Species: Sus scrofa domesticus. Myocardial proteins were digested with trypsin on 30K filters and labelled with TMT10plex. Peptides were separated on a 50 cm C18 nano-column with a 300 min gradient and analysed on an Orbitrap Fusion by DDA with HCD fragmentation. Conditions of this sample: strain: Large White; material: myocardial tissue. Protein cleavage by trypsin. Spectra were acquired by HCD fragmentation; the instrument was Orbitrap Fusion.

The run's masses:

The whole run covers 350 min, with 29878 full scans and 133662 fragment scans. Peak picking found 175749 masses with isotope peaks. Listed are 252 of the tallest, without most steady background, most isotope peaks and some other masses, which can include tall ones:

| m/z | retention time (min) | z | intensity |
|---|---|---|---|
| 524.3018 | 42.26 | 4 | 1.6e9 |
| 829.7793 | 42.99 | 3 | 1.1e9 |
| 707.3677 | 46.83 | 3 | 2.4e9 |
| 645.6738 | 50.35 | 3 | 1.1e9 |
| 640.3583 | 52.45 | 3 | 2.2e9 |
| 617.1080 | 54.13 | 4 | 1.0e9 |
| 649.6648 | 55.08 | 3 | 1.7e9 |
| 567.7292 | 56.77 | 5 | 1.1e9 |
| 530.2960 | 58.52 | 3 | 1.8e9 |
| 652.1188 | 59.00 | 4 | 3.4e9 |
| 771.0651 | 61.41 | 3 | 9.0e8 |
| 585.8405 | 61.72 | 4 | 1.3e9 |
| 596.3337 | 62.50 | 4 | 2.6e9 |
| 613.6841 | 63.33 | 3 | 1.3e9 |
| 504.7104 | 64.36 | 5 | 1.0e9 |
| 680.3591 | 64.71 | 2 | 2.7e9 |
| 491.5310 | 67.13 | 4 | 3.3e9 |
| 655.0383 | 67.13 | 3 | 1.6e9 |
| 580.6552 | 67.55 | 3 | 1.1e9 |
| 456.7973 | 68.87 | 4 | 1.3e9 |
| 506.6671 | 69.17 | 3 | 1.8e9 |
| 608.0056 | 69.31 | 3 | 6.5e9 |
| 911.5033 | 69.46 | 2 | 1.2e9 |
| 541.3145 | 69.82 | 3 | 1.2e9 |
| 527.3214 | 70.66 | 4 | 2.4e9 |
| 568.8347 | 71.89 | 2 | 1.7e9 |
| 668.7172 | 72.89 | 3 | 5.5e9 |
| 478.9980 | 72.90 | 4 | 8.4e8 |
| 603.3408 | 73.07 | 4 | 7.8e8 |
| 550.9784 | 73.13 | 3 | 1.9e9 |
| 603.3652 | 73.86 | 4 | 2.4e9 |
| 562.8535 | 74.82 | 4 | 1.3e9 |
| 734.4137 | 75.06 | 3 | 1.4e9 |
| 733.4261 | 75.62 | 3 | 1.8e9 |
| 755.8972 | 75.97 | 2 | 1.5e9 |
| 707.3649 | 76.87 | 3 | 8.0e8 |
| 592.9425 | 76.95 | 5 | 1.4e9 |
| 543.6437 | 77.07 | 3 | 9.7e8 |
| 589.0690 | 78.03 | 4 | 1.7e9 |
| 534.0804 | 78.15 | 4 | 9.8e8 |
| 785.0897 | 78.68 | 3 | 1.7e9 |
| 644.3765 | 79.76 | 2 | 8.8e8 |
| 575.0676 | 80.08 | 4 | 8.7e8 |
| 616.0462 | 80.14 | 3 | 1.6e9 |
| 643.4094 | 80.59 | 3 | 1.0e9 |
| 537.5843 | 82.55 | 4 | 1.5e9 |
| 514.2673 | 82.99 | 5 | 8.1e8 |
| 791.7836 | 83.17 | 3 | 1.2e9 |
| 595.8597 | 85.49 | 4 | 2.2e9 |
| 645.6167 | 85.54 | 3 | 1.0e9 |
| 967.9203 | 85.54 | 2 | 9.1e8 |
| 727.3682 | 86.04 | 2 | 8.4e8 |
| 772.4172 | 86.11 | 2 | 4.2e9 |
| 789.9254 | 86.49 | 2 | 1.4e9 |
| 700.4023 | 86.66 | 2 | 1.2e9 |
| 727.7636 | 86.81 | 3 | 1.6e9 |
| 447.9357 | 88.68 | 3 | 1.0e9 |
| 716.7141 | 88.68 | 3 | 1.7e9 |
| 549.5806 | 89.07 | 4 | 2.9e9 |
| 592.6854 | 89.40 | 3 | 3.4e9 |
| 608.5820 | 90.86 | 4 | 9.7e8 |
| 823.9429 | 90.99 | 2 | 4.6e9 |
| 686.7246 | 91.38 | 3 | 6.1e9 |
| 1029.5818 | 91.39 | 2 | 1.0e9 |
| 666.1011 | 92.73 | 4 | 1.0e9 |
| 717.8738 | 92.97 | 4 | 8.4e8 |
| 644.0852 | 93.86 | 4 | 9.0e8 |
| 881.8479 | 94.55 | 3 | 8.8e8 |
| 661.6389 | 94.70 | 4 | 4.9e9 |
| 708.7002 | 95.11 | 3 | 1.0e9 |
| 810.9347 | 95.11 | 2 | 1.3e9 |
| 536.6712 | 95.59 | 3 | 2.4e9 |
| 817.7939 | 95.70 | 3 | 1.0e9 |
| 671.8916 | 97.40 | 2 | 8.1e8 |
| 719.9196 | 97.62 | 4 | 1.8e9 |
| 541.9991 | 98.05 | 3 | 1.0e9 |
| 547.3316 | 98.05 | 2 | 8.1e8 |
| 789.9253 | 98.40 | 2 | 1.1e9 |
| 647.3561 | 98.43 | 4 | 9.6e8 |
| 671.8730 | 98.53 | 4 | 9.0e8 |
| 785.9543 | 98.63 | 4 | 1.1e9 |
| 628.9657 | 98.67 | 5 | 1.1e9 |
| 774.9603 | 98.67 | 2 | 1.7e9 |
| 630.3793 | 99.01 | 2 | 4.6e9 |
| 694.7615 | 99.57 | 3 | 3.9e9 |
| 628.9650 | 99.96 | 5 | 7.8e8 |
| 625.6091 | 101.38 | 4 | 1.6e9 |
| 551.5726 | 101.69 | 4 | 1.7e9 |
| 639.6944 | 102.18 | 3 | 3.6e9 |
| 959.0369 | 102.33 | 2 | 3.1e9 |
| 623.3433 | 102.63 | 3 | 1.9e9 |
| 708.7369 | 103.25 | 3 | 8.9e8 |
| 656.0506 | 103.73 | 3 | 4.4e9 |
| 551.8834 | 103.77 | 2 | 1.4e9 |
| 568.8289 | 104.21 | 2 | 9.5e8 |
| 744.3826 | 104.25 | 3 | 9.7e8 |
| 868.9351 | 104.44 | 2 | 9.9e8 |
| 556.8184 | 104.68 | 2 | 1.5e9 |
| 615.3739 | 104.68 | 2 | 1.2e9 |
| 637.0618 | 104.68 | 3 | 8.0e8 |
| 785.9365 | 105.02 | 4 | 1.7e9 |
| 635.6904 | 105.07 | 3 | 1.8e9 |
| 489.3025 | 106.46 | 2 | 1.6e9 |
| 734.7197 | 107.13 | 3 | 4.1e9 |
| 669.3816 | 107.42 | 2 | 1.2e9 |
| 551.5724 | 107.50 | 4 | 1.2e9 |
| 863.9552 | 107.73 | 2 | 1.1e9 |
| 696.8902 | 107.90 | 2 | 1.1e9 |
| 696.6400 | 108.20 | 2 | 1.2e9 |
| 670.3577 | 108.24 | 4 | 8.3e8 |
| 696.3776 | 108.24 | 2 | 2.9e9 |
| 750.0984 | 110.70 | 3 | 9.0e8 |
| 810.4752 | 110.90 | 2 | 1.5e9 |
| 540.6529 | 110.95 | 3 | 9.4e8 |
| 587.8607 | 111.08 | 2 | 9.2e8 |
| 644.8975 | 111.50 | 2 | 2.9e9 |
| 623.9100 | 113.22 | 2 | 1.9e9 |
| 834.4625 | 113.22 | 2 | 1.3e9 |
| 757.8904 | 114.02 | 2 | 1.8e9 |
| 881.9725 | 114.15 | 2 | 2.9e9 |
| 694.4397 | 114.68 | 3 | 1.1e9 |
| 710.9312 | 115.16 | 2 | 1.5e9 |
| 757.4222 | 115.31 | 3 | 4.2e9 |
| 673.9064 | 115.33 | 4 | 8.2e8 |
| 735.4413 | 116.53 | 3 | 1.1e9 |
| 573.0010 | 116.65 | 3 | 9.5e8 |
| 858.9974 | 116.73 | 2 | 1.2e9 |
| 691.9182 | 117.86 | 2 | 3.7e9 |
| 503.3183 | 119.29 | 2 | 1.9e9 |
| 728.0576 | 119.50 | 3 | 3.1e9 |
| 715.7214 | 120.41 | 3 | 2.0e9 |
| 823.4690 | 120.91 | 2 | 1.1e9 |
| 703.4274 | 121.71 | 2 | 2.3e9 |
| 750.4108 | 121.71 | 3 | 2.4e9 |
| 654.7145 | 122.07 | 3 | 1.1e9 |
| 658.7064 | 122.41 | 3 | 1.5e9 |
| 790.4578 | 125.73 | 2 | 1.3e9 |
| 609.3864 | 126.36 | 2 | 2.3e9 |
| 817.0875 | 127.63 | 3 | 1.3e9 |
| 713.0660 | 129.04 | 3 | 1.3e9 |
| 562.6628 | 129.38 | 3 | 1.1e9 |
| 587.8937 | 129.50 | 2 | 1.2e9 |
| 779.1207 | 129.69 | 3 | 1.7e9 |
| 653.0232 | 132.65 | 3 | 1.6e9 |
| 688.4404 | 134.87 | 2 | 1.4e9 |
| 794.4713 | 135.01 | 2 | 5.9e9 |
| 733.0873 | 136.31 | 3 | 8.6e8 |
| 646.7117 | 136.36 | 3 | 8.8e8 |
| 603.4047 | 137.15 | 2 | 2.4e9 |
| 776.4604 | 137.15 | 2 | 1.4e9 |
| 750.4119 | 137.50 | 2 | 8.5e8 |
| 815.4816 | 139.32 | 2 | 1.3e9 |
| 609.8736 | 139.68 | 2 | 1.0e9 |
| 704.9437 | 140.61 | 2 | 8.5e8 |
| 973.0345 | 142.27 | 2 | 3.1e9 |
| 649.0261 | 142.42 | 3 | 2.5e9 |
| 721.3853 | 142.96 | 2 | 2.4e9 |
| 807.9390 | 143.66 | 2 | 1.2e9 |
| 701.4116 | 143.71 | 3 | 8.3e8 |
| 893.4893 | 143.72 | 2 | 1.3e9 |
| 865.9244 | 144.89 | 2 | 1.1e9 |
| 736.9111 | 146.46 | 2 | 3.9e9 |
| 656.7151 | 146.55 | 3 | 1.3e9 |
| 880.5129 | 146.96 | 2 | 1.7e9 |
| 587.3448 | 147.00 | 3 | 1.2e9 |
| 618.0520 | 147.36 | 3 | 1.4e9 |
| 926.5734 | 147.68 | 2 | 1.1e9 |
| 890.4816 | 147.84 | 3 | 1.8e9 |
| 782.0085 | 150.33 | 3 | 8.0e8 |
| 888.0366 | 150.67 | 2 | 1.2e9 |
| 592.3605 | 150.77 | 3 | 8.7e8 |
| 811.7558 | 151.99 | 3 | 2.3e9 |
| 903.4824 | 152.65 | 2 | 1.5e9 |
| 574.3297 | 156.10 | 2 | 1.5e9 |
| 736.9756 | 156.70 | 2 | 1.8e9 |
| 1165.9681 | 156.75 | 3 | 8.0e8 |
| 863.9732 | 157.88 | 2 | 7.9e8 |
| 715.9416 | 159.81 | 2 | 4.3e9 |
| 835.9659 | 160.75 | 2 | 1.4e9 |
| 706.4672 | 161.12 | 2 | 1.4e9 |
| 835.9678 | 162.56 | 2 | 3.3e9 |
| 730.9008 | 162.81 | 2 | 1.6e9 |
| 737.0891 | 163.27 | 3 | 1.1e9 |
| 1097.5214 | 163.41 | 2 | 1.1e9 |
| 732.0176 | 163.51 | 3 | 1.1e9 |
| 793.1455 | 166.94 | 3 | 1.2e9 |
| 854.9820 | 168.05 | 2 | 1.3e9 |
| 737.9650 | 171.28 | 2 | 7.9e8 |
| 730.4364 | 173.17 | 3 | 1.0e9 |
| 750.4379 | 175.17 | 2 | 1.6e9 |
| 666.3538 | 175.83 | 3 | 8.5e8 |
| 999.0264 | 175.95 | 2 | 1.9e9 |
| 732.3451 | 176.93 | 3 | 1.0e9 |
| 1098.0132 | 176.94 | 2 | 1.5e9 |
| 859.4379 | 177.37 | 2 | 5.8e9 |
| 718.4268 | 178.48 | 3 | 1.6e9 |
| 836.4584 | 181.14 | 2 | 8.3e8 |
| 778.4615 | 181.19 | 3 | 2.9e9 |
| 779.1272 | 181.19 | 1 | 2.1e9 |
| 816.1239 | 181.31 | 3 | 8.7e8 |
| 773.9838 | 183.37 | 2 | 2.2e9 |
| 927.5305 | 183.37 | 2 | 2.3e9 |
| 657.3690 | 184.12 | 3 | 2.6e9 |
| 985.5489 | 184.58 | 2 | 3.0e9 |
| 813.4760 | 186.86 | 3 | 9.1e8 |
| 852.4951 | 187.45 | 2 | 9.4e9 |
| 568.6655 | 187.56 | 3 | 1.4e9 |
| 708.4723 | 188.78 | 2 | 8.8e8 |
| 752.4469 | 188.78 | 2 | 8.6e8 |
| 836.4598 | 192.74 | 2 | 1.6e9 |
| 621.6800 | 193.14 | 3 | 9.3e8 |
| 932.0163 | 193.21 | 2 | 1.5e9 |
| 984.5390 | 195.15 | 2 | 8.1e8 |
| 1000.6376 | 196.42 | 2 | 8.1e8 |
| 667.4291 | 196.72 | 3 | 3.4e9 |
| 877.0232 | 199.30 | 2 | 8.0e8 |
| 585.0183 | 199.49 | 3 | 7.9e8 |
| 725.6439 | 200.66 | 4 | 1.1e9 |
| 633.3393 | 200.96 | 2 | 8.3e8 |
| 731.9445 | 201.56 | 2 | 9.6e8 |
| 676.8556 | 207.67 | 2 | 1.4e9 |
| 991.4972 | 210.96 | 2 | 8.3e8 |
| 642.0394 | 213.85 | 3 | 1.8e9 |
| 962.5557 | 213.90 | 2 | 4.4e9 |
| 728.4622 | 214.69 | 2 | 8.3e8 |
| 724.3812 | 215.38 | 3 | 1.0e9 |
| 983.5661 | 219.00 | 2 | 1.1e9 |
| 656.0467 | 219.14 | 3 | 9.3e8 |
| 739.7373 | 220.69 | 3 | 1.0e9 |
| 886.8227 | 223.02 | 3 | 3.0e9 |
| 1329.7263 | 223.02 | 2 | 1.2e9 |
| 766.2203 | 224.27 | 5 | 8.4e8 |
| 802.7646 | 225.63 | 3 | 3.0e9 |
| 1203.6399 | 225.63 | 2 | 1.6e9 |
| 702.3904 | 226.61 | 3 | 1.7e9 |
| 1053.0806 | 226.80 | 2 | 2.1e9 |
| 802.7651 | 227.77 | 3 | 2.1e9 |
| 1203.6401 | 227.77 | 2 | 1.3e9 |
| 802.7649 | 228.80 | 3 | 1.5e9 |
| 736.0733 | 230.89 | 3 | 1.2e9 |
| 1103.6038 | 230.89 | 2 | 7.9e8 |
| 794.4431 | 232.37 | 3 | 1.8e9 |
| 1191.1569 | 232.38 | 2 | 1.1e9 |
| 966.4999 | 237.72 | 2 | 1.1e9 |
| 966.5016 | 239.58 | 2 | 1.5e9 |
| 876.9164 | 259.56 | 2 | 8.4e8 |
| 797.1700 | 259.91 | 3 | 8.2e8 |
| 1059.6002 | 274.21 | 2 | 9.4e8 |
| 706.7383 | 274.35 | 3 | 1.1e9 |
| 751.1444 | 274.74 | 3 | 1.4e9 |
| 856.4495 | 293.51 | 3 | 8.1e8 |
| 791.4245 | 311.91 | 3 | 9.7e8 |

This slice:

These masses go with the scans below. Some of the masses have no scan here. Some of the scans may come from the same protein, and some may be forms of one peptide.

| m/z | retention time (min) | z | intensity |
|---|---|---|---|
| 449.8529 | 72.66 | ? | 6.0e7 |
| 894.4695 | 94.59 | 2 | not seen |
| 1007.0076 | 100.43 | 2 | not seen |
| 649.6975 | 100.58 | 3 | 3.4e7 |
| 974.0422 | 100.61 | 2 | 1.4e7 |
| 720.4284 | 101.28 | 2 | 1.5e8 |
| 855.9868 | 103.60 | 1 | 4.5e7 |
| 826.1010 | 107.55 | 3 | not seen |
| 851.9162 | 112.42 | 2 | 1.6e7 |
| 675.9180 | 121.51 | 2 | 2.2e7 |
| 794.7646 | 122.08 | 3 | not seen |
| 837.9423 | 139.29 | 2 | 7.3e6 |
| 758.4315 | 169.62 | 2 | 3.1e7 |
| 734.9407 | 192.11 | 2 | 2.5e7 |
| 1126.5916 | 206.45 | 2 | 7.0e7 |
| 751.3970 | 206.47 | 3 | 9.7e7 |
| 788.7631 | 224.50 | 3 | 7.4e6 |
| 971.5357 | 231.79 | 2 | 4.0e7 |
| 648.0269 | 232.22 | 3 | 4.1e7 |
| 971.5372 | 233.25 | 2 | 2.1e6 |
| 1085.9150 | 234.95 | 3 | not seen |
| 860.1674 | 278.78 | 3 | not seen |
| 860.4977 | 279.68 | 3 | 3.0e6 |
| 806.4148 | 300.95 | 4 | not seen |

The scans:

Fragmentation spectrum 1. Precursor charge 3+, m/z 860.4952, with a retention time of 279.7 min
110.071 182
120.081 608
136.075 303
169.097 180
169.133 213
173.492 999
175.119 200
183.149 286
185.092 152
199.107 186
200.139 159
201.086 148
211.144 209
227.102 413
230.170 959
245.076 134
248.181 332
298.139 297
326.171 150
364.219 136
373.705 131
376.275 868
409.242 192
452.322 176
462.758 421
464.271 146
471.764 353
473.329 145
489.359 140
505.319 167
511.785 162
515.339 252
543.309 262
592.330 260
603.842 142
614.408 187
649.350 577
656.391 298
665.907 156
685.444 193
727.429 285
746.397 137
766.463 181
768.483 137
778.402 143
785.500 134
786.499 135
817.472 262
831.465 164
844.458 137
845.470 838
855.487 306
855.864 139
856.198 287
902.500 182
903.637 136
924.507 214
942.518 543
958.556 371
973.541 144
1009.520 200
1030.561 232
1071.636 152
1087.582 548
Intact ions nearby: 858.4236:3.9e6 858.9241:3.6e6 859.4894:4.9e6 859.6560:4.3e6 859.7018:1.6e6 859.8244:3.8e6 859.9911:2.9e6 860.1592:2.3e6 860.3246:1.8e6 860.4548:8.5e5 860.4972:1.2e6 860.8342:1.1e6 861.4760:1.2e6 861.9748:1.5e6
What each peak is:
cleaved tag: 230.170
y11: 1087.582
b7: 942.518
b6: 855.487
b4: 656.391
b5: 727.429
b3: 543.309
y12-NH3++: 592.330
y10: 1030.561
b7-H2O: 924.507
y1: 175.119
y8: 902.500
y7: 831.465
y9: 973.541
Proposed peptide: (tmt)-NAQIAQSPILLLGGAASTLLQNR as its M+1 isotope
How sure: good, 90%
From: 2-hydroxyacyl-CoA lyase 2 (A0A480JQU4)

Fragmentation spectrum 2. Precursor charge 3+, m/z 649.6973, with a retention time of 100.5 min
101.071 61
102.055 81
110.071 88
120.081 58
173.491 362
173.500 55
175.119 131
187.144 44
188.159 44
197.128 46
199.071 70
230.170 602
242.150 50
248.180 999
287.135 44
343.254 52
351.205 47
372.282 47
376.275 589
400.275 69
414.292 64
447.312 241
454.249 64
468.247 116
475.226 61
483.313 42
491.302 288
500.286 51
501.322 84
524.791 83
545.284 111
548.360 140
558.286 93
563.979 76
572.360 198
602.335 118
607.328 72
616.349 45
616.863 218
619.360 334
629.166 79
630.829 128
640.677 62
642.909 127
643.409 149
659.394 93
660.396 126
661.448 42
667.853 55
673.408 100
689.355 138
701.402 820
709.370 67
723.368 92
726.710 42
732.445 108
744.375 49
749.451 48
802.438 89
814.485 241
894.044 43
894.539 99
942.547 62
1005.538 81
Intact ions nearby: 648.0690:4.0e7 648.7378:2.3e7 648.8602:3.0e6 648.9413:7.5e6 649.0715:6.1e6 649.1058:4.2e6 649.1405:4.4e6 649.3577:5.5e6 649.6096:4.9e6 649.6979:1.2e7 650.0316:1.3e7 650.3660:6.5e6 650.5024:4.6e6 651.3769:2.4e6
What each peak is:
b5: 701.402
cleaved tag: 230.170
y1: 376.275
y3: 619.360
y2: 491.302
b6: 814.485
b4: 572.360
y3-NH3: 602.335
y4: 732.445
a5: 673.408
b3: 501.322
immonium E: 102.055
y7: 1005.538
b2: 414.292
b7: 942.547
immonium Q: 101.071
b1: 343.254
b3-H2O: 483.313
Proposed peptide: (tmt)-LASAELQGSELQDK(tmt)
How sure: firm, 99%
From: Basal cell adhesion molecule (BCAM, I3L9I6)

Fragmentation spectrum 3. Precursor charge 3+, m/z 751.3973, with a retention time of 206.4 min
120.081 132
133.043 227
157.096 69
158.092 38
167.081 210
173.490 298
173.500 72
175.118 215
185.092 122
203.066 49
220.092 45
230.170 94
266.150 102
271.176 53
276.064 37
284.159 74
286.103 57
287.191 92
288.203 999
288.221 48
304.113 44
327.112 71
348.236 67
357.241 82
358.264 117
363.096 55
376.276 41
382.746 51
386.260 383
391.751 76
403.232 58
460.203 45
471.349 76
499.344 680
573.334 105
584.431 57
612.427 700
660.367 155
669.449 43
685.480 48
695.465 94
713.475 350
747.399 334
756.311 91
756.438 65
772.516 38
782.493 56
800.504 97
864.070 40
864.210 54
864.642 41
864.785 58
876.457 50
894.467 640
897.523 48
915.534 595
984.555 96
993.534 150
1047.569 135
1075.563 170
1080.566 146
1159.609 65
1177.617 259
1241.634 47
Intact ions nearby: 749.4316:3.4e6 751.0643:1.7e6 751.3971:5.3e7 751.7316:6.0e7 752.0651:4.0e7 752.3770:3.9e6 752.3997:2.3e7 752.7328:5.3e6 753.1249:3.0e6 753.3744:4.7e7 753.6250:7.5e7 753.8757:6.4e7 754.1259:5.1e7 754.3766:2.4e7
What each peak is:
y2: 288.203
b4: 612.427
b3: 499.344
y8: 894.467
b7: 915.534
b2: 386.260
b5: 713.475
y7: 747.399
y11: 1177.617
immonium C(cam): 133.043
y1: 175.118
internal PS-H2O: 167.081
b8: 1075.563
y6: 660.367
y9: 993.534
y10: 1080.566
a8: 1047.569
immonium F: 120.081
internal PS: 185.092
a2: 358.264
y5: 573.334
internal PSV-H2O: 266.150
b6: 800.504
cleaved tag: 230.170
b5-H2O: 695.465
b1: 287.191
a3: 471.349
internal PSV: 284.159
internal PS-CO: 157.096
y11-H2O: 1159.609
y3: 403.232
internal TSD-H2O: 286.103
a4: 584.431
b6-H2O: 782.493
internal SDC(cam): 363.096
y2-NH3: 271.176
y8-H2O: 876.457
internal SD: 203.066
a5: 685.480
b7-H2O: 897.523
b10-H2O: 1241.634
internal TSD: 304.113
a6: 772.516
y1-NH3: 158.092
internal DC(cam): 276.064
Proposed peptide: (tmt)-GVILTSDC(cam)PSVFSSGLDLR
How sure: firm, 99%
From: Enoyl-CoA delta isomerase 1, mitochondrial (ECI1, A0A8D0QJI7)

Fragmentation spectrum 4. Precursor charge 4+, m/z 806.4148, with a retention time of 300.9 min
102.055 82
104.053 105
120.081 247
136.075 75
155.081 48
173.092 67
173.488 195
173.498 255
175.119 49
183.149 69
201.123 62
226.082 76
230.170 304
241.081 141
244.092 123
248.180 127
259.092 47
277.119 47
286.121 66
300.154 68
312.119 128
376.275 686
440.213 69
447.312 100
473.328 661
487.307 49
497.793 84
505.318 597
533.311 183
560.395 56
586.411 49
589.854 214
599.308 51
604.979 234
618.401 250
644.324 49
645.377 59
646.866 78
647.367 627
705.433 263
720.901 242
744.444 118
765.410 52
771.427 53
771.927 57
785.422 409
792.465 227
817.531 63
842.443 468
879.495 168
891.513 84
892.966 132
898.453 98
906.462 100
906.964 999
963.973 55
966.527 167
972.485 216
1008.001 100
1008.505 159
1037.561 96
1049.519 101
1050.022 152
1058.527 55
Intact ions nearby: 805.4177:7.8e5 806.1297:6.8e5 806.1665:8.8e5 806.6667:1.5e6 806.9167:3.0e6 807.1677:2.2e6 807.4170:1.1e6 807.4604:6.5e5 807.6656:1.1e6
What each peak is: none made
Proposed peptide: unassigned

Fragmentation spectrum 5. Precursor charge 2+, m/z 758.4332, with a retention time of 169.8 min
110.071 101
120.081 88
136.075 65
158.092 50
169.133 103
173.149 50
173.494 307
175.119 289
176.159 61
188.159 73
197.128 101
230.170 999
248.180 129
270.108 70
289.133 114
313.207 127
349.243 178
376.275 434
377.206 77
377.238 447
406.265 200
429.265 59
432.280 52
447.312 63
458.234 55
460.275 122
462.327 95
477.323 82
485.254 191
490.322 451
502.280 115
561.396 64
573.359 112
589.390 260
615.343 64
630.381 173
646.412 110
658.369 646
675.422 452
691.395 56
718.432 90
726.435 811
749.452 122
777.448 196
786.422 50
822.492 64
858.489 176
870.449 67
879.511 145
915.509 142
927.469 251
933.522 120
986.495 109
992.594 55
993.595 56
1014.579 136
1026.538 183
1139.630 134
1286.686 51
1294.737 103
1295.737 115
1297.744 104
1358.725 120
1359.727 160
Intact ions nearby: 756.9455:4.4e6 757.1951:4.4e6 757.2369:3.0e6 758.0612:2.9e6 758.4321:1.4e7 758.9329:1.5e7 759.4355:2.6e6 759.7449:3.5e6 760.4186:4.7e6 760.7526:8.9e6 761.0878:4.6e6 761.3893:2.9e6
What each peak is:
cleaved tag: 230.170
y6: 658.369
b2: 490.322
b1: 377.238
y1: 175.119
b3: 589.390
y9: 927.469
y4-NH3: 485.254
y10: 1026.538
a1: 349.243
b6: 858.489
b7: 915.509
b8: 1014.579
y11: 1139.630
y4: 502.280
y2-NH3: 289.133
b4: 646.412
a2: 462.327
immonium F: 120.081
internal GPD: 270.108
y8: 870.449
a3: 561.396
y1-NH3: 158.092
Proposed peptide: (tmt)-FLVGPDGVPVMR
How sure: firm, 99%
From: Glutathione peroxidase (A0A8D1MGB1)

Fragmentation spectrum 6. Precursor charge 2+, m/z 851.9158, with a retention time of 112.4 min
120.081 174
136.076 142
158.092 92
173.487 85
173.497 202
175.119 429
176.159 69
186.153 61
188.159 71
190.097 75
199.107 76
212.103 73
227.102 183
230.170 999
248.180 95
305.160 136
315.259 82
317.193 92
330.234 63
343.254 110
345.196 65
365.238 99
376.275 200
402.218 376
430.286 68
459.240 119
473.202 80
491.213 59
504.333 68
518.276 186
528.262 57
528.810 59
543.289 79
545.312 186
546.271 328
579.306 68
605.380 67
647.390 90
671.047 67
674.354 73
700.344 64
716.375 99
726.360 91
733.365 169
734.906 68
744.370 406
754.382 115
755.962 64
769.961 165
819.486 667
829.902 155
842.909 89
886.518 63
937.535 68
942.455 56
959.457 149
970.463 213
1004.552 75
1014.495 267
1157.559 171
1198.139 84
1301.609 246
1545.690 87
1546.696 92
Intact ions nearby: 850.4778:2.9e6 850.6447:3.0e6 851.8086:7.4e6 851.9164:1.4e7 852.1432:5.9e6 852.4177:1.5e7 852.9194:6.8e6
What each peak is:
cleaved tag: 230.170
y1: 175.119
b6: 744.370
b2: 402.218
b4: 546.271
y11: 1301.609
b8: 970.463
a4: 518.276
immonium F: 120.081
y9: 1157.559
y5: 733.365
y7: 959.457
immonium Y: 136.076
y2-NH3: 305.160
b3: 459.240
a6: 716.375
y1-NH3: 158.092
b6-H2O: 726.360
p-H2O++: 842.909
internal TPEY: 491.213
b4-H2O: 528.262
Proposed peptide: (tmt)-GDGSPTPEYTFFR
How sure: firm, 99%
From: Basal cell adhesion molecule (BCAM, I3L9I6)

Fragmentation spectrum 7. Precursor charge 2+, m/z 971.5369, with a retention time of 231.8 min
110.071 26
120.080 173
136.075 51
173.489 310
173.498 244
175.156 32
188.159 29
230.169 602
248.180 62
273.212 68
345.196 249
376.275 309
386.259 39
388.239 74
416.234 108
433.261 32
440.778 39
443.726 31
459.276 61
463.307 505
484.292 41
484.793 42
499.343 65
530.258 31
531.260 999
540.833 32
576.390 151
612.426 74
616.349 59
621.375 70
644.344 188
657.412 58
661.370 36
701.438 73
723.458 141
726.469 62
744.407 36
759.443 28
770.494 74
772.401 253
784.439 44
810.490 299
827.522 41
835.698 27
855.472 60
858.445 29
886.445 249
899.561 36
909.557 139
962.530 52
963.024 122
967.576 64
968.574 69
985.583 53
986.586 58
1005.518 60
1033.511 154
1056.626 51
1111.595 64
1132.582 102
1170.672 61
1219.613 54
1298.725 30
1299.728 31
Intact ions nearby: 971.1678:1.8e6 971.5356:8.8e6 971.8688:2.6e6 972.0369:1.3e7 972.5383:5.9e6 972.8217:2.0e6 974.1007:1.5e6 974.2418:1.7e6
What each peak is:
b3: 531.260
cleaved tag: 230.169
y2: 463.307
y1: 376.275
y5: 810.490
b5: 772.401
b1: 345.196
b6: 886.445
b4: 644.344
immonium F: 120.080
b7: 1033.511
y3: 576.390
y4: 723.458
y6: 909.557
p-NH3++: 963.024
b2: 416.234
b8: 1132.582
a2: 388.239
y8: 1170.672
a7: 1005.518
a4: 616.349
b9: 1219.613
p-H2O++: 962.530
y7: 1056.626
a5: 744.407
y9 isotope: 1299.728
y9: 1298.725
a6: 858.445
Proposed peptide: (tmt)-DADIQNFVSFISK(tmt)
How sure: firm, 99%
From: Enoyl-CoA delta isomerase 1, mitochondrial (ECI1, A0A8D0QJI7)

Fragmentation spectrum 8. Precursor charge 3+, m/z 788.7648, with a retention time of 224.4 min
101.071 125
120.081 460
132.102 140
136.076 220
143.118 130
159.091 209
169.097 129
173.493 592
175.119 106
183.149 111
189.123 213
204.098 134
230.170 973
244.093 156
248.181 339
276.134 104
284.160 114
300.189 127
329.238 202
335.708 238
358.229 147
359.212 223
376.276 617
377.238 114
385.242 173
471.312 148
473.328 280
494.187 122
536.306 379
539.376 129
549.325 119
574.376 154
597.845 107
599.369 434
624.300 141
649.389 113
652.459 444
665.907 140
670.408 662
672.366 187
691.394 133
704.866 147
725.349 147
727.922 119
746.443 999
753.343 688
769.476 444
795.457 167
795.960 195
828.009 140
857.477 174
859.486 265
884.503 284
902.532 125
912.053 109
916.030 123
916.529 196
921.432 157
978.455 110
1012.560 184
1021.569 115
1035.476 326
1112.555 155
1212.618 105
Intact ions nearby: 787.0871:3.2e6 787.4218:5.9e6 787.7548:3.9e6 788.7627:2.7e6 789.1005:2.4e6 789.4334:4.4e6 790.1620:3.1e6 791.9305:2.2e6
What each peak is:
y4: 746.443
cleaved tag: 230.170
b5: 670.408
y1: 376.276
immonium F: 120.081
b6: 769.476
b4: 599.369
y2: 536.306
b7: 884.503
b8: 1012.560
y5-NH3: 857.477
b3: 471.312
b2: 358.229
immonium Q: 101.071
y6: 1021.569
y3: 649.389
b10-H2O: 1212.618
Proposed peptide: (tmt)-GALQAVDQMSLFQPLC(cam)K(tmt)
How sure: firm, 99%
From: 2-hydroxyacyl-CoA lyase 2 (A0A480JQU4)

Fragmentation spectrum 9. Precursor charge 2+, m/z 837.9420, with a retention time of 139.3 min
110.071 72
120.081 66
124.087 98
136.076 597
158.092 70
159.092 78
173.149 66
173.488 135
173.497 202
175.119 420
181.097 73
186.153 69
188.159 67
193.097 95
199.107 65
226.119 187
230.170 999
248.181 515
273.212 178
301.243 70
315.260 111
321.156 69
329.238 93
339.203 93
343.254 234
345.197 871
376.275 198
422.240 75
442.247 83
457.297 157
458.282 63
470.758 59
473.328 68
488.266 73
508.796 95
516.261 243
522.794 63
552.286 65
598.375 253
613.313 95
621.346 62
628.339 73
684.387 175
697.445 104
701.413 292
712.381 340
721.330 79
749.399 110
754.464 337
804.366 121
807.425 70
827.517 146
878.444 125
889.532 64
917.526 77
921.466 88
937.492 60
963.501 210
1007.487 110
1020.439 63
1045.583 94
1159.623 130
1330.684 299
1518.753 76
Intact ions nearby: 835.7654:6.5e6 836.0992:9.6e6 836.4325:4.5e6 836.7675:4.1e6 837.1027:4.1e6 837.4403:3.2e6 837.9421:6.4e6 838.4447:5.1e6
What each peak is:
cleaved tag: 230.170
b1: 345.197
immonium Y: 136.076
y1: 175.119
b5: 712.381
y11: 1330.684
b3: 516.261
y7: 963.501
a5: 684.387
y9: 1159.623
b4: 613.313
internal PQI: 339.203
immonium W: 159.092
internal PVPQ: 422.240
a3: 488.266
y1-NH3: 158.092
y2-NH3: 321.156
b7: 937.492
Proposed peptide: (tmt)-N(deam)GNPVPQITWYR
How sure: firm, 99%
From: Basal cell adhesion molecule (BCAM, I3L9I6)

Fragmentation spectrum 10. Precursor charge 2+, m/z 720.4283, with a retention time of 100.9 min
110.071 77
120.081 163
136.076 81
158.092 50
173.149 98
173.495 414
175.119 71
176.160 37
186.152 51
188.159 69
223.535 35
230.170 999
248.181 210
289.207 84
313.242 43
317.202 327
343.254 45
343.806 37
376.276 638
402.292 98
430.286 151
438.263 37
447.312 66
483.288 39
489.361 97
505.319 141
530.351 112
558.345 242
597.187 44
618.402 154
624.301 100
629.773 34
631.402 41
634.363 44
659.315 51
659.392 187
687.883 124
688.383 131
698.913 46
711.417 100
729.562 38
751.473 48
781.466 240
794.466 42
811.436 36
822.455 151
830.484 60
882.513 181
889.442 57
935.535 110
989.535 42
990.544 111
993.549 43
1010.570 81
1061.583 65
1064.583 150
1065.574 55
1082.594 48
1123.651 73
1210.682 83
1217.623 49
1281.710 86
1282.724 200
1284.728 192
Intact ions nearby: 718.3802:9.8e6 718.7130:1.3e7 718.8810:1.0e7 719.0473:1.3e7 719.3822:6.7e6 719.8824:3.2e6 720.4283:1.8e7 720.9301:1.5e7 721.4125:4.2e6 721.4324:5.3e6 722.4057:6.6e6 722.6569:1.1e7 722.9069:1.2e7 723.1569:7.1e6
What each peak is:
cleaved tag: 230.170
y1: 376.276
b1: 317.202
b3: 558.345
y4: 781.466
b4: 659.392
y5: 882.513
y3: 618.402
b5: 822.455
b2: 430.286
b7: 1064.583
y2: 505.319
a3: 530.351
b6: 935.535
p-H2O++: 711.417
a2: 402.292
a1: 289.207
y6: 1010.570
immonium Y: 136.076
y7: 1123.651
y6-NH3: 993.549
a5: 794.466
Proposed peptide: (tmt)-SLQTYLEK(tmt)
How sure: firm, 99%
From: Enoyl-CoA delta isomerase 1, mitochondrial (ECI1, A0A8D0QJI7)

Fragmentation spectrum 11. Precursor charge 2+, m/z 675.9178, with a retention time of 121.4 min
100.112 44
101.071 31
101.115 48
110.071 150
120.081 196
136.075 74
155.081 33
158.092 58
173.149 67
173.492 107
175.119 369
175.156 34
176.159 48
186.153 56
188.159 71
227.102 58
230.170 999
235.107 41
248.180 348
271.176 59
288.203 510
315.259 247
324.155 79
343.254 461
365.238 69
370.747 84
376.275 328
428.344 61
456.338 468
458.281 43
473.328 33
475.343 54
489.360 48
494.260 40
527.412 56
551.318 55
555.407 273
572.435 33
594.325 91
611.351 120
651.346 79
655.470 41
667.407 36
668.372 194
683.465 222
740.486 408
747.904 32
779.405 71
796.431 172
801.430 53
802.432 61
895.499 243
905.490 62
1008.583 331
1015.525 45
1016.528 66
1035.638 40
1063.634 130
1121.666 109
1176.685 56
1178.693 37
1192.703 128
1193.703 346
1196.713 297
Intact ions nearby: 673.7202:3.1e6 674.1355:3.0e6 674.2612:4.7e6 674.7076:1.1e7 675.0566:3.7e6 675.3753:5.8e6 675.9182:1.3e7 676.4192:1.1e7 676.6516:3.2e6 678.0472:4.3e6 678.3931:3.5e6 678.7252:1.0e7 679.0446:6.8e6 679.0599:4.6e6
What each peak is:
cleaved tag: 230.170
y2: 288.203
b2: 456.338
b1: 343.254
b5: 740.486
y1: 175.119
y9: 1008.583
b3: 555.407
a1: 315.259
y8: 895.499
b4: 683.465
y6: 668.372
y7: 796.431
b8: 1063.634
y5: 611.351
y5-NH3: 594.325
y6-NH3: 651.346
internal PPE: 324.155
y7-NH3: 779.405
a2: 428.344
y2-NH3: 271.176
y1-NH3: 158.092
internal PE: 227.102
a3: 527.412
a4: 655.470
a8: 1035.638
p-NH3++: 667.407
internal GP: 155.081
immonium Q: 101.071
Proposed peptide: (tmt)-LLVQGPPELR
How sure: firm, 99%
From: Basal cell adhesion molecule (BCAM, I3L9I6)

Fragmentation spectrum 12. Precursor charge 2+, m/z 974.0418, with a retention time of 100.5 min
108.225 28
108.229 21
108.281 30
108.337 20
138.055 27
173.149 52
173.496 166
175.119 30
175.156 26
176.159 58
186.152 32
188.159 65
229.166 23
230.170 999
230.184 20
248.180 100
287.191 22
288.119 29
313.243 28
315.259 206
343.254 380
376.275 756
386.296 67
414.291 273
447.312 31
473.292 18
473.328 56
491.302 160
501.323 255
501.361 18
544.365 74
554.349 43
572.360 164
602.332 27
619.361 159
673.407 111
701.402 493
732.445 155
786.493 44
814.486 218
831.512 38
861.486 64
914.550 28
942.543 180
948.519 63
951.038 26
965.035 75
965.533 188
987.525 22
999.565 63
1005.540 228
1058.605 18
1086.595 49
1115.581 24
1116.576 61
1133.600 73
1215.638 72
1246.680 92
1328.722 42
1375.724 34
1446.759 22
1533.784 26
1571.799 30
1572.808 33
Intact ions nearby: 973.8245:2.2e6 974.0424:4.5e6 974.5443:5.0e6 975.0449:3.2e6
Same neutral mass as scan 2, in a different charge state and at about the same time. Recurring here: scan 2's b5, b6, b7, y1, y2, y3, y4 and y7.
What each peak is:
cleaved tag: 230.170
y1: 376.275
b5: 701.402
b1: 343.254
b2: 414.291
b3: 501.323
y7: 1005.540
b6: 814.486
a1: 315.259
p-NH3++: 965.533
b7: 942.543
b4: 572.360
y2: 491.302
y3: 619.361
y4: 732.445
a5: 673.407
y9: 1246.680
p-H2O++: 965.035
a4: 544.365
y8: 1133.600
b10: 1215.638
a2: 386.296
y5: 861.486
y6: 948.519
b8: 999.565
y8-NH3: 1116.576
a3: 473.328
b9: 1086.595
a6: 786.493
b4-H2O: 554.349
b11: 1328.722
y10: 1375.724
b13 isotope: 1572.808
b13: 1571.799
internal SAE: 288.119
a7: 914.550
y3-NH3: 602.332
y12: 1533.784
y8-H2O: 1115.581
y7-H2O: 987.525
y11: 1446.759
y2-H2O: 473.292
a9: 1058.605
Proposed peptide: (tmt)-LASAELQGSELQDK(tmt)
How sure: firm, 99%
From: Basal cell adhesion molecule (BCAM, I3L9I6)

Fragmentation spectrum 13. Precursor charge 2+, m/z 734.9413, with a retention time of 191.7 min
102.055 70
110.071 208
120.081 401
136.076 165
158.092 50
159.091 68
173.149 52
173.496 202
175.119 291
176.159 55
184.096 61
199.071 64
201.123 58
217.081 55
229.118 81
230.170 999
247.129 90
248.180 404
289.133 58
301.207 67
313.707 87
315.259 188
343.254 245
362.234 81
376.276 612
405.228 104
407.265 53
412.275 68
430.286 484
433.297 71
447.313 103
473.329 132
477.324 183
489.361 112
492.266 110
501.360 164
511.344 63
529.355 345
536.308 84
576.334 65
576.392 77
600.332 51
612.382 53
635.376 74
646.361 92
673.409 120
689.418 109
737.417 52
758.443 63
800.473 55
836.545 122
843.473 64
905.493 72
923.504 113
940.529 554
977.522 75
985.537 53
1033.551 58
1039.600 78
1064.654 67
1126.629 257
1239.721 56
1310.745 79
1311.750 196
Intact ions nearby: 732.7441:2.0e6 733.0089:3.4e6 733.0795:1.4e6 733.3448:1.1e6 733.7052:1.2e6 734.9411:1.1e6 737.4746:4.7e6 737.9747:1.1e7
What each peak is:
cleaved tag: 230.170
y8: 940.529
b2: 430.286
b3: 529.355
y1: 175.119
y10: 1126.629
b1: 343.254
a1: 315.259
a3: 501.360
b6: 836.545
y8-NH3: 923.504
y3: 405.228
internal PPLVE: 536.308
y9: 1039.600
internal PPLVEV: 635.376
immonium E: 102.055
b2-H2O: 412.275
b8: 1064.654
y7: 843.473
b3-H2O: 511.344
y2-NH3: 289.133
internal VPPL: 407.265
y1-NH3: 158.092
Proposed peptide: (tmt)-LSVPPLVEVMR
How sure: firm, 99%
From: Basal cell adhesion molecule (BCAM, I3L9I6)

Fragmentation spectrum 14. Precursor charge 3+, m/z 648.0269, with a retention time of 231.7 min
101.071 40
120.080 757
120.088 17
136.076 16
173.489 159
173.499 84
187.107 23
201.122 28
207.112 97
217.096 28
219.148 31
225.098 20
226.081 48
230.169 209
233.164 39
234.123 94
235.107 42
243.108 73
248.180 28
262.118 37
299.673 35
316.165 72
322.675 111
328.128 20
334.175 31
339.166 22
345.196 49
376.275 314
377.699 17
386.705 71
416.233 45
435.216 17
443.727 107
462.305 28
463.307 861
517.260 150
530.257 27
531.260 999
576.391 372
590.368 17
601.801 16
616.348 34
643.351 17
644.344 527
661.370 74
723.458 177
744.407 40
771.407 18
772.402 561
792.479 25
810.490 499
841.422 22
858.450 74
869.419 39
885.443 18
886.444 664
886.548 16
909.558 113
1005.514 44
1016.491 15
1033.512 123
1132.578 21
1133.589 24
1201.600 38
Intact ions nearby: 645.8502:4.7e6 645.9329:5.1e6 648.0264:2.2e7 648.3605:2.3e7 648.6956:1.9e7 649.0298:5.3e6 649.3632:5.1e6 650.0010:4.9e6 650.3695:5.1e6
The same neutral mass as scan 7, in a different charge state and at about the same time. Recurring here: scan 7's b7, b8, y1, y2, y3, y4, y5 and y6.
What each peak is:
b3: 531.260
y2: 463.307
immonium F: 120.080
b6: 886.444
b5: 772.402
b4: 644.344
y5: 810.490
y3: 576.391
y1: 376.275
cleaved tag: 230.169
y4: 723.458
b7: 1033.512
y6: 909.558
internal SF-CO: 207.112
internal NF-CO: 234.123
a6: 858.450
internal QN: 243.108
internal FVS-H2O: 316.165
b1: 345.196
b2: 416.233
a7: 1005.514
internal SF: 235.107
a5: 744.407
immonium Q: 101.071
b6-NH3: 869.419
b9-H2O: 1201.600
internal NF: 262.118
a4: 616.348
internal FVS: 334.175
internal SF-H2O: 217.096
internal IS: 201.122
y5-H2O: 792.479
b8 isotope: 1133.589
internal VS: 187.107
b8: 1132.578
b7-NH3: 1016.491
Proposed peptide: (tmt)-DADIQNFVSFISK(tmt)
How sure: firm, 99%
From: Enoyl-CoA delta isomerase 1, mitochondrial (ECI1, A0A8D0QJI7)

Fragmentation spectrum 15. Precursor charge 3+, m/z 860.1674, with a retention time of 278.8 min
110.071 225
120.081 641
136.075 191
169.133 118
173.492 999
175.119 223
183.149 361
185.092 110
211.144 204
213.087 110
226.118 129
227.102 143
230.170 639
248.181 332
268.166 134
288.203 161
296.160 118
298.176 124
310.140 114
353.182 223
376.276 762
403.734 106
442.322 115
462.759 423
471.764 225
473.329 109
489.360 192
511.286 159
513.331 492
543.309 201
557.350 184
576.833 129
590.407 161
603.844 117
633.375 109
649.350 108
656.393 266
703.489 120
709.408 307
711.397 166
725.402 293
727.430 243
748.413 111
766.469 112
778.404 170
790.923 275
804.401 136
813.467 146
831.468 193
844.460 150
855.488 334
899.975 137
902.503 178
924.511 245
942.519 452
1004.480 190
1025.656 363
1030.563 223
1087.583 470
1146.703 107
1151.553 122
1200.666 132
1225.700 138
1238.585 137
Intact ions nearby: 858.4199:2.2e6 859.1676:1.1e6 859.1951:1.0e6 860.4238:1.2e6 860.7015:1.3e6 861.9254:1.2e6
What each peak is:
cleaved tag: 230.170
y11: 1087.583
b7: 942.519
b6: 855.488
b4: 656.393
b7-H2O: 924.511
b5: 727.430
y1: 175.119
y10: 1030.563
b3: 543.309
y7: 831.468
y8: 902.503
y12: 1200.666
internal SPI: 298.176
Proposed peptide: (tmt)-NAQIAQSPILLLGGAASTLLQNR
How sure: firm, 99%
From: 2-hydroxyacyl-CoA lyase 2 (A0A480JQU4)

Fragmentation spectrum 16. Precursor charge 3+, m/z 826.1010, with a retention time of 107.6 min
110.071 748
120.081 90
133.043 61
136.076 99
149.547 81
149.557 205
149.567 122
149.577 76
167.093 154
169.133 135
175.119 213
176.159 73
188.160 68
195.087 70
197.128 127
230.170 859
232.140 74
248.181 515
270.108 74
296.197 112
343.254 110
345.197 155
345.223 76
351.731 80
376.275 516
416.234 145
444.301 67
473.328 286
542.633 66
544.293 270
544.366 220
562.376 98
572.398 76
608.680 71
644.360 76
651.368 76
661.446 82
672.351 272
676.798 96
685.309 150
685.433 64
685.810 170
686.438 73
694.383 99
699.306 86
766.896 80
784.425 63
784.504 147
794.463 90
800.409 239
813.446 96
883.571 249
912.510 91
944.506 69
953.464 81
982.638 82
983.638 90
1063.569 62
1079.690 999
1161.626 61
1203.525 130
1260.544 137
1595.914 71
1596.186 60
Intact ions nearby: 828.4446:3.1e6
What each peak is:
y10: 1079.690
cleaved tag: 230.170
immonium H: 110.071
b4: 672.351
b3: 544.293
y8: 883.571
b5: 800.409
y1: 175.119
b1: 345.197
internal GH-CO: 167.093
y7: 784.504
b2: 416.234
b9: 1260.544
internal PV-CO: 169.133
b8: 1203.525
internal PV: 197.128
internal PVV: 296.197
y9 isotope: 983.638
b10++: 699.306
y9: 982.638
b15++: 953.464
y3: 345.223
a4: 644.360
y2: 232.140
internal GH: 195.087
y6: 685.433
immonium C(cam): 133.043
Proposed peptide: (tmt)-DAQQQC(cam)QDGHPVVVNILIGR
How sure: firm, 99%
From: 2-hydroxyacyl-CoA lyase 2 (A0A480JQU4)

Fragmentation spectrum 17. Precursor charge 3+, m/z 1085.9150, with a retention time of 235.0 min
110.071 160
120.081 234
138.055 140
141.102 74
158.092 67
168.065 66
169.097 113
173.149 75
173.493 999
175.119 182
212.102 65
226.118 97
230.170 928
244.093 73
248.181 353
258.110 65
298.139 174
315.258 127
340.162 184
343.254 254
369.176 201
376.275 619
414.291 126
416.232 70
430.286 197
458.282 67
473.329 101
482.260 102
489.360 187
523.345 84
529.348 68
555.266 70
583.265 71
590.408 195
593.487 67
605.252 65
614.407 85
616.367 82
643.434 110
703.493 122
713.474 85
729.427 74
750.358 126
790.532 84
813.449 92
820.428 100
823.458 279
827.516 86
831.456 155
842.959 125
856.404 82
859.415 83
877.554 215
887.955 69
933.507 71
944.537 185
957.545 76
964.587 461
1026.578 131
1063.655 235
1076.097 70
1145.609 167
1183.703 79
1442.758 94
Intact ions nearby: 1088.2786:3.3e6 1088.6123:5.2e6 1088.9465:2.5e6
What each peak is:
cleaved tag: 230.170
y1: 376.275
y7: 964.587
y14++: 823.458
b1: 343.254
y8: 1063.655
y6: 877.554
internal AEPA: 369.176
b2: 430.286
y3: 590.408
y2: 489.360
b6: 944.537
internal PGGQ: 340.162
internal PAE: 298.139
b9: 1145.609
b5: 831.456
a1: 315.258
y4: 703.493
internal APG: 226.118
b12: 1442.758
b5-H2O: 813.449
b3: 616.367
internal PGGQGW: 583.265
internal PGG: 212.102
Proposed peptide: (tmt)-LSWSQLGGSPAEPAPGGQGWVSSSLTLK(tmt)
How sure: firm, 99%
From: Basal cell adhesion molecule (BCAM, I3L9I6)

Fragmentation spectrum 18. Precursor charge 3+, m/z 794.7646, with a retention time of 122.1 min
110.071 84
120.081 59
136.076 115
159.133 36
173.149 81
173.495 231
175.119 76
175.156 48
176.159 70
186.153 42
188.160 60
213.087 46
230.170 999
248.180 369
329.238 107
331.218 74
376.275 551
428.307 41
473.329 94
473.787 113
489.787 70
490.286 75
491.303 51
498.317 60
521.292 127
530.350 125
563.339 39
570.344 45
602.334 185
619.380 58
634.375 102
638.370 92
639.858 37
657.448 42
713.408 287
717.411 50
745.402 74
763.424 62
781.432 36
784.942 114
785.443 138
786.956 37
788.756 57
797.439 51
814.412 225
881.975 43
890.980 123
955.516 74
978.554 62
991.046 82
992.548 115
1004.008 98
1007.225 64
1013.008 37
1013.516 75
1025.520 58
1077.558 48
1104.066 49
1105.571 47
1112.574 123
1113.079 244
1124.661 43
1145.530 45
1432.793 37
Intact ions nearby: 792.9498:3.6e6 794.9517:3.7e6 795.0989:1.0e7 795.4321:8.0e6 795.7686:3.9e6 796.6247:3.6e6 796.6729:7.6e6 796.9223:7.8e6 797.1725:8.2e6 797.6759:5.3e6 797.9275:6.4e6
What each peak is:
cleaved tag: 230.170
y1: 376.275
y12+++: 713.408
b5: 814.412
b3: 602.334
y9++ isotope: 785.443
y11++: 890.980
y9++: 784.942
internal EK(tmt)F: 634.375
b13++: 1004.008
y3: 638.370
y4++: 498.317
immonium F: 120.081
y6++: 619.380
p-H2O+++: 788.756
y2: 491.303
internal DK(tmt)P: 570.344
b8: 1145.530
y5: 1124.661
y11-H2O++: 881.975
Proposed peptide: (ac)-SDK(tmt)PDMAEIEK(tmt)FDK(tmt)
How sure: firm, 99%
From: Thymosin beta-4 (TMSB4, Q95274)

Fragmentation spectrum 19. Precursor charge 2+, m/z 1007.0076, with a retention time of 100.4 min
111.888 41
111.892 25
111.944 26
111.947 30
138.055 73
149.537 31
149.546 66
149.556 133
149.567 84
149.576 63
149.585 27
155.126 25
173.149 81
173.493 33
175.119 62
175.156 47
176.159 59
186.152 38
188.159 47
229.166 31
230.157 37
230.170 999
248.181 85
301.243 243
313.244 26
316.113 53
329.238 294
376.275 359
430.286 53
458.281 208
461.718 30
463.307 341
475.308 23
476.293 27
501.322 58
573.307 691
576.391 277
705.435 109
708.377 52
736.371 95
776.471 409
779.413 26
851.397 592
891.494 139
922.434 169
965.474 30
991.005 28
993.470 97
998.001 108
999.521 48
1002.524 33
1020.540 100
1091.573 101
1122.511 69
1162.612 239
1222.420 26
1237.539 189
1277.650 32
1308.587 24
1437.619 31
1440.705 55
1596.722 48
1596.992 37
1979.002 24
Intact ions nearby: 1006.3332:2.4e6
What each peak is:
cleaved tag: 230.170
b3: 573.307
b5: 851.397
y5: 776.471
y1: 376.275
y2: 463.307
b1: 329.238
y3: 576.391
a1: 301.243
y9: 1162.612
b2: 458.281
b9: 1237.539
b6: 922.434
y6: 891.494
y4: 705.435
p-H2O++: 998.001
y8: 1091.573
y7: 1020.540
b7: 993.470
b4: 736.371
b8: 1122.511
y11: 1440.705
a2: 430.286
internal AED: 316.113
a4: 708.377
y7-H2O: 1002.524
y10: 1277.650
b11: 1437.619
a7: 965.474
b10: 1308.587
Proposed peptide: (tmt)-VEDYDAAEDAELSK(tmt)
How sure: firm, 99%
From: Basal cell adhesion molecule (BCAM, I3L9I6)

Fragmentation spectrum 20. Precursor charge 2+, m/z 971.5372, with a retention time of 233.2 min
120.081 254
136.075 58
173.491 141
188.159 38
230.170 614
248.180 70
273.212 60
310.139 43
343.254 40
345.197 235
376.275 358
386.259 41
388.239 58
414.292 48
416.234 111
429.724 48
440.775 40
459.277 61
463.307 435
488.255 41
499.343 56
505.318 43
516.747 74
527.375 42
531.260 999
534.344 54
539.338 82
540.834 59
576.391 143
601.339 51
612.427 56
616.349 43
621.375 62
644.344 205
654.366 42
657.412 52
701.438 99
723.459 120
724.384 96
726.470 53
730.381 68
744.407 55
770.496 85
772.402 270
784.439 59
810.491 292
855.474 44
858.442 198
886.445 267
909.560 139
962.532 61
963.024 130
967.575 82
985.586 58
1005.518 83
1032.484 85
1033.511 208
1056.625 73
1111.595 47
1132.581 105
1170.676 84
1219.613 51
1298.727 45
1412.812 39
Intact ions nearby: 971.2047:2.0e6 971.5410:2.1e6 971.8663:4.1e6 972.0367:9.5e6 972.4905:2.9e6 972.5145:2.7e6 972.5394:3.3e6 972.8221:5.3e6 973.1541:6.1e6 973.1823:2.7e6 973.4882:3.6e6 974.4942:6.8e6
The same precursor as scan 7. The peaks in common include that scan's y2, y3, y4, y5, y6, y7, y8 and y9.
What each peak is:
b3: 531.260
cleaved tag: 230.170
y2: 463.307
y1: 376.275
y5: 810.491
b5: 772.402
b6: 886.445
immonium F: 120.081
b1: 345.197
b7: 1033.511
b4: 644.344
y3: 576.391
y6: 909.560
p-NH3++: 963.024
y4: 723.459
b2: 416.234
b8: 1132.581
y8: 1170.676
a7: 1005.518
y7: 1056.625
p-H2O++: 962.532
a2: 388.239
a5: 744.407
b9: 1219.613
y9: 1298.727
a4: 616.349
Proposed peptide: (tmt)-DADIQNFVSFISK(tmt)
How sure: firm, 99%
From: Enoyl-CoA delta isomerase 1, mitochondrial (ECI1, A0A8D0QJI7)

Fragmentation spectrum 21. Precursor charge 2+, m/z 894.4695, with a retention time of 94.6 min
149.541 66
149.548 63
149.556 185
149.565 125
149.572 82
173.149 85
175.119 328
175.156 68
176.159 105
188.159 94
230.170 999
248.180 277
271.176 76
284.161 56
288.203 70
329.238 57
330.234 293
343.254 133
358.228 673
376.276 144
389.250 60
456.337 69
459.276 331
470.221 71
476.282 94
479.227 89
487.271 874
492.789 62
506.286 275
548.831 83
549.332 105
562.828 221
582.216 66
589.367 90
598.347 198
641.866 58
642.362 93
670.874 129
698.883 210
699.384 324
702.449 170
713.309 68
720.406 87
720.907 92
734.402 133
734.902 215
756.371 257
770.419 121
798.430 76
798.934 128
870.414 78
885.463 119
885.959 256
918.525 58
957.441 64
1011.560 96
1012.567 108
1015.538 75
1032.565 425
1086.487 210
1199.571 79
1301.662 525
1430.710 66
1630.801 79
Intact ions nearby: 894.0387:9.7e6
What each peak is:
cleaved tag: 230.170
b2: 487.271
b1: 358.228
y12: 1301.662
y9: 1032.565
a2: 459.276
y1: 175.119
a1: 330.234
b5: 756.371
p-NH3++: 885.959
b8: 1086.487
y6: 702.449
p-H2O++: 885.463
y4: 476.282
y5: 589.367
b9: 1199.571
b6: 870.414
y2-NH3: 271.176
y9-NH3: 1015.538
y2: 288.203
y13: 1430.710
b7: 957.441
y3: 389.250
y8: 918.525
Proposed peptide: (tmt)-QEPGDNSEILSTLR
How sure: firm, 99%
From: Glutathione peroxidase (A0A8D1MGB1)

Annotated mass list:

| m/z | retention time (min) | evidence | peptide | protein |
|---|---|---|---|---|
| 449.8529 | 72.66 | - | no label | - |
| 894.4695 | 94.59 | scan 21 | (tmt)-QEPGDNSEILSTLR | Glutathione peroxidase (A0A8D1MGB1) |
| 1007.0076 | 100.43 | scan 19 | (tmt)-VEDYDAAEDAELSK(tmt) | BCAM |
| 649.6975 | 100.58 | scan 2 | (tmt)-LASAELQGSELQDK(tmt) | BCAM |
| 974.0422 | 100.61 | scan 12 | (tmt)-LASAELQGSELQDK(tmt) | BCAM |
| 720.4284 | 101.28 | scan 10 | (tmt)-SLQTYLEK(tmt) | ECI1 |
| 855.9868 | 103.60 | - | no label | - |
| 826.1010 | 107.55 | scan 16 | (tmt)-DAQQQC(cam)QDGHPVVVNILIGR | 2-hydroxyacyl-CoA lyase 2 (A0A480JQU4) |
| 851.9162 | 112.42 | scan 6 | (tmt)-GDGSPTPEYTFFR | BCAM |
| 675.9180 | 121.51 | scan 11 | (tmt)-LLVQGPPELR | BCAM |
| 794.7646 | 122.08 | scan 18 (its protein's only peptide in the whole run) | (ac)-SDK(tmt)PDMAEIEK(tmt)FDK(tmt) | TMSB4 (rests on one peptide) |
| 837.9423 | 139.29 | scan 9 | (tmt)-N(deam)GNPVPQITWYR | BCAM |
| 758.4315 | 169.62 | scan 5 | (tmt)-FLVGPDGVPVMR | Glutathione peroxidase (A0A8D1MGB1) |
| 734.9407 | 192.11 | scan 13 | (tmt)-LSVPPLVEVMR | BCAM |
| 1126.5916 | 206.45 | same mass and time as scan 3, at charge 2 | (tmt)-GVILTSDC(cam)PSVFSSGLDLR | ECI1 |
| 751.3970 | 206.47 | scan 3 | (tmt)-GVILTSDC(cam)PSVFSSGLDLR | ECI1 |
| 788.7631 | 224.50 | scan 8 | (tmt)-GALQAVDQMSLFQPLC(cam)K(tmt) | 2-hydroxyacyl-CoA lyase 2 (A0A480JQU4) |
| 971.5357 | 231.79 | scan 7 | (tmt)-DADIQNFVSFISK(tmt) | ECI1 |
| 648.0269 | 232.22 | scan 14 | (tmt)-DADIQNFVSFISK(tmt) | ECI1 |
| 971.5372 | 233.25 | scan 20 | (tmt)-DADIQNFVSFISK(tmt) | ECI1 |
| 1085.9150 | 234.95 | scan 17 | (tmt)-LSWSQLGGSPAEPAPGGQGWVSSSLTLK(tmt) | BCAM |
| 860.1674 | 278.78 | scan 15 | (tmt)-NAQIAQSPILLLGGAASTLLQNR | 2-hydroxyacyl-CoA lyase 2 (A0A480JQU4) |
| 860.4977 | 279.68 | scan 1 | (tmt)-NAQIAQSPILLLGGAASTLLQNR as its M+1 isotope | 2-hydroxyacyl-CoA lyase 2 (A0A480JQU4) |
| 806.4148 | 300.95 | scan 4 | no label | - |

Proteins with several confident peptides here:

- Scans 1, 8, 15 and 16: 3 peptides of 2-hydroxyacyl-CoA lyase 2 (A0A480JQU4). These scans cover residues 135-174 and 603-622 of its 632 residues.
- Scans 2, 6, 9, 11, 12, 13, 17 and 19: 7 peptides of Basal cell adhesion molecule (BCAM, I3L9I6). These scans cover residues 37-47, 80-93, 178-189, 295-307, 341-354, 444-453 and 485-512 of its 773 residues.
- Scans 3, 7, 10, 14 and 20: 3 peptides of Enoyl-CoA delta isomerase 1, mitochondrial (ECI1, A0A8D0QJI7). These scans cover residues 105-123, 283-295 and 301-308 of its 314 residues.
- Scans 5 and 21: 2 peptides of Glutathione peroxidase (A0A8D1MGB1). These scans cover residues 108-121 and 187-198 of its 227 residues.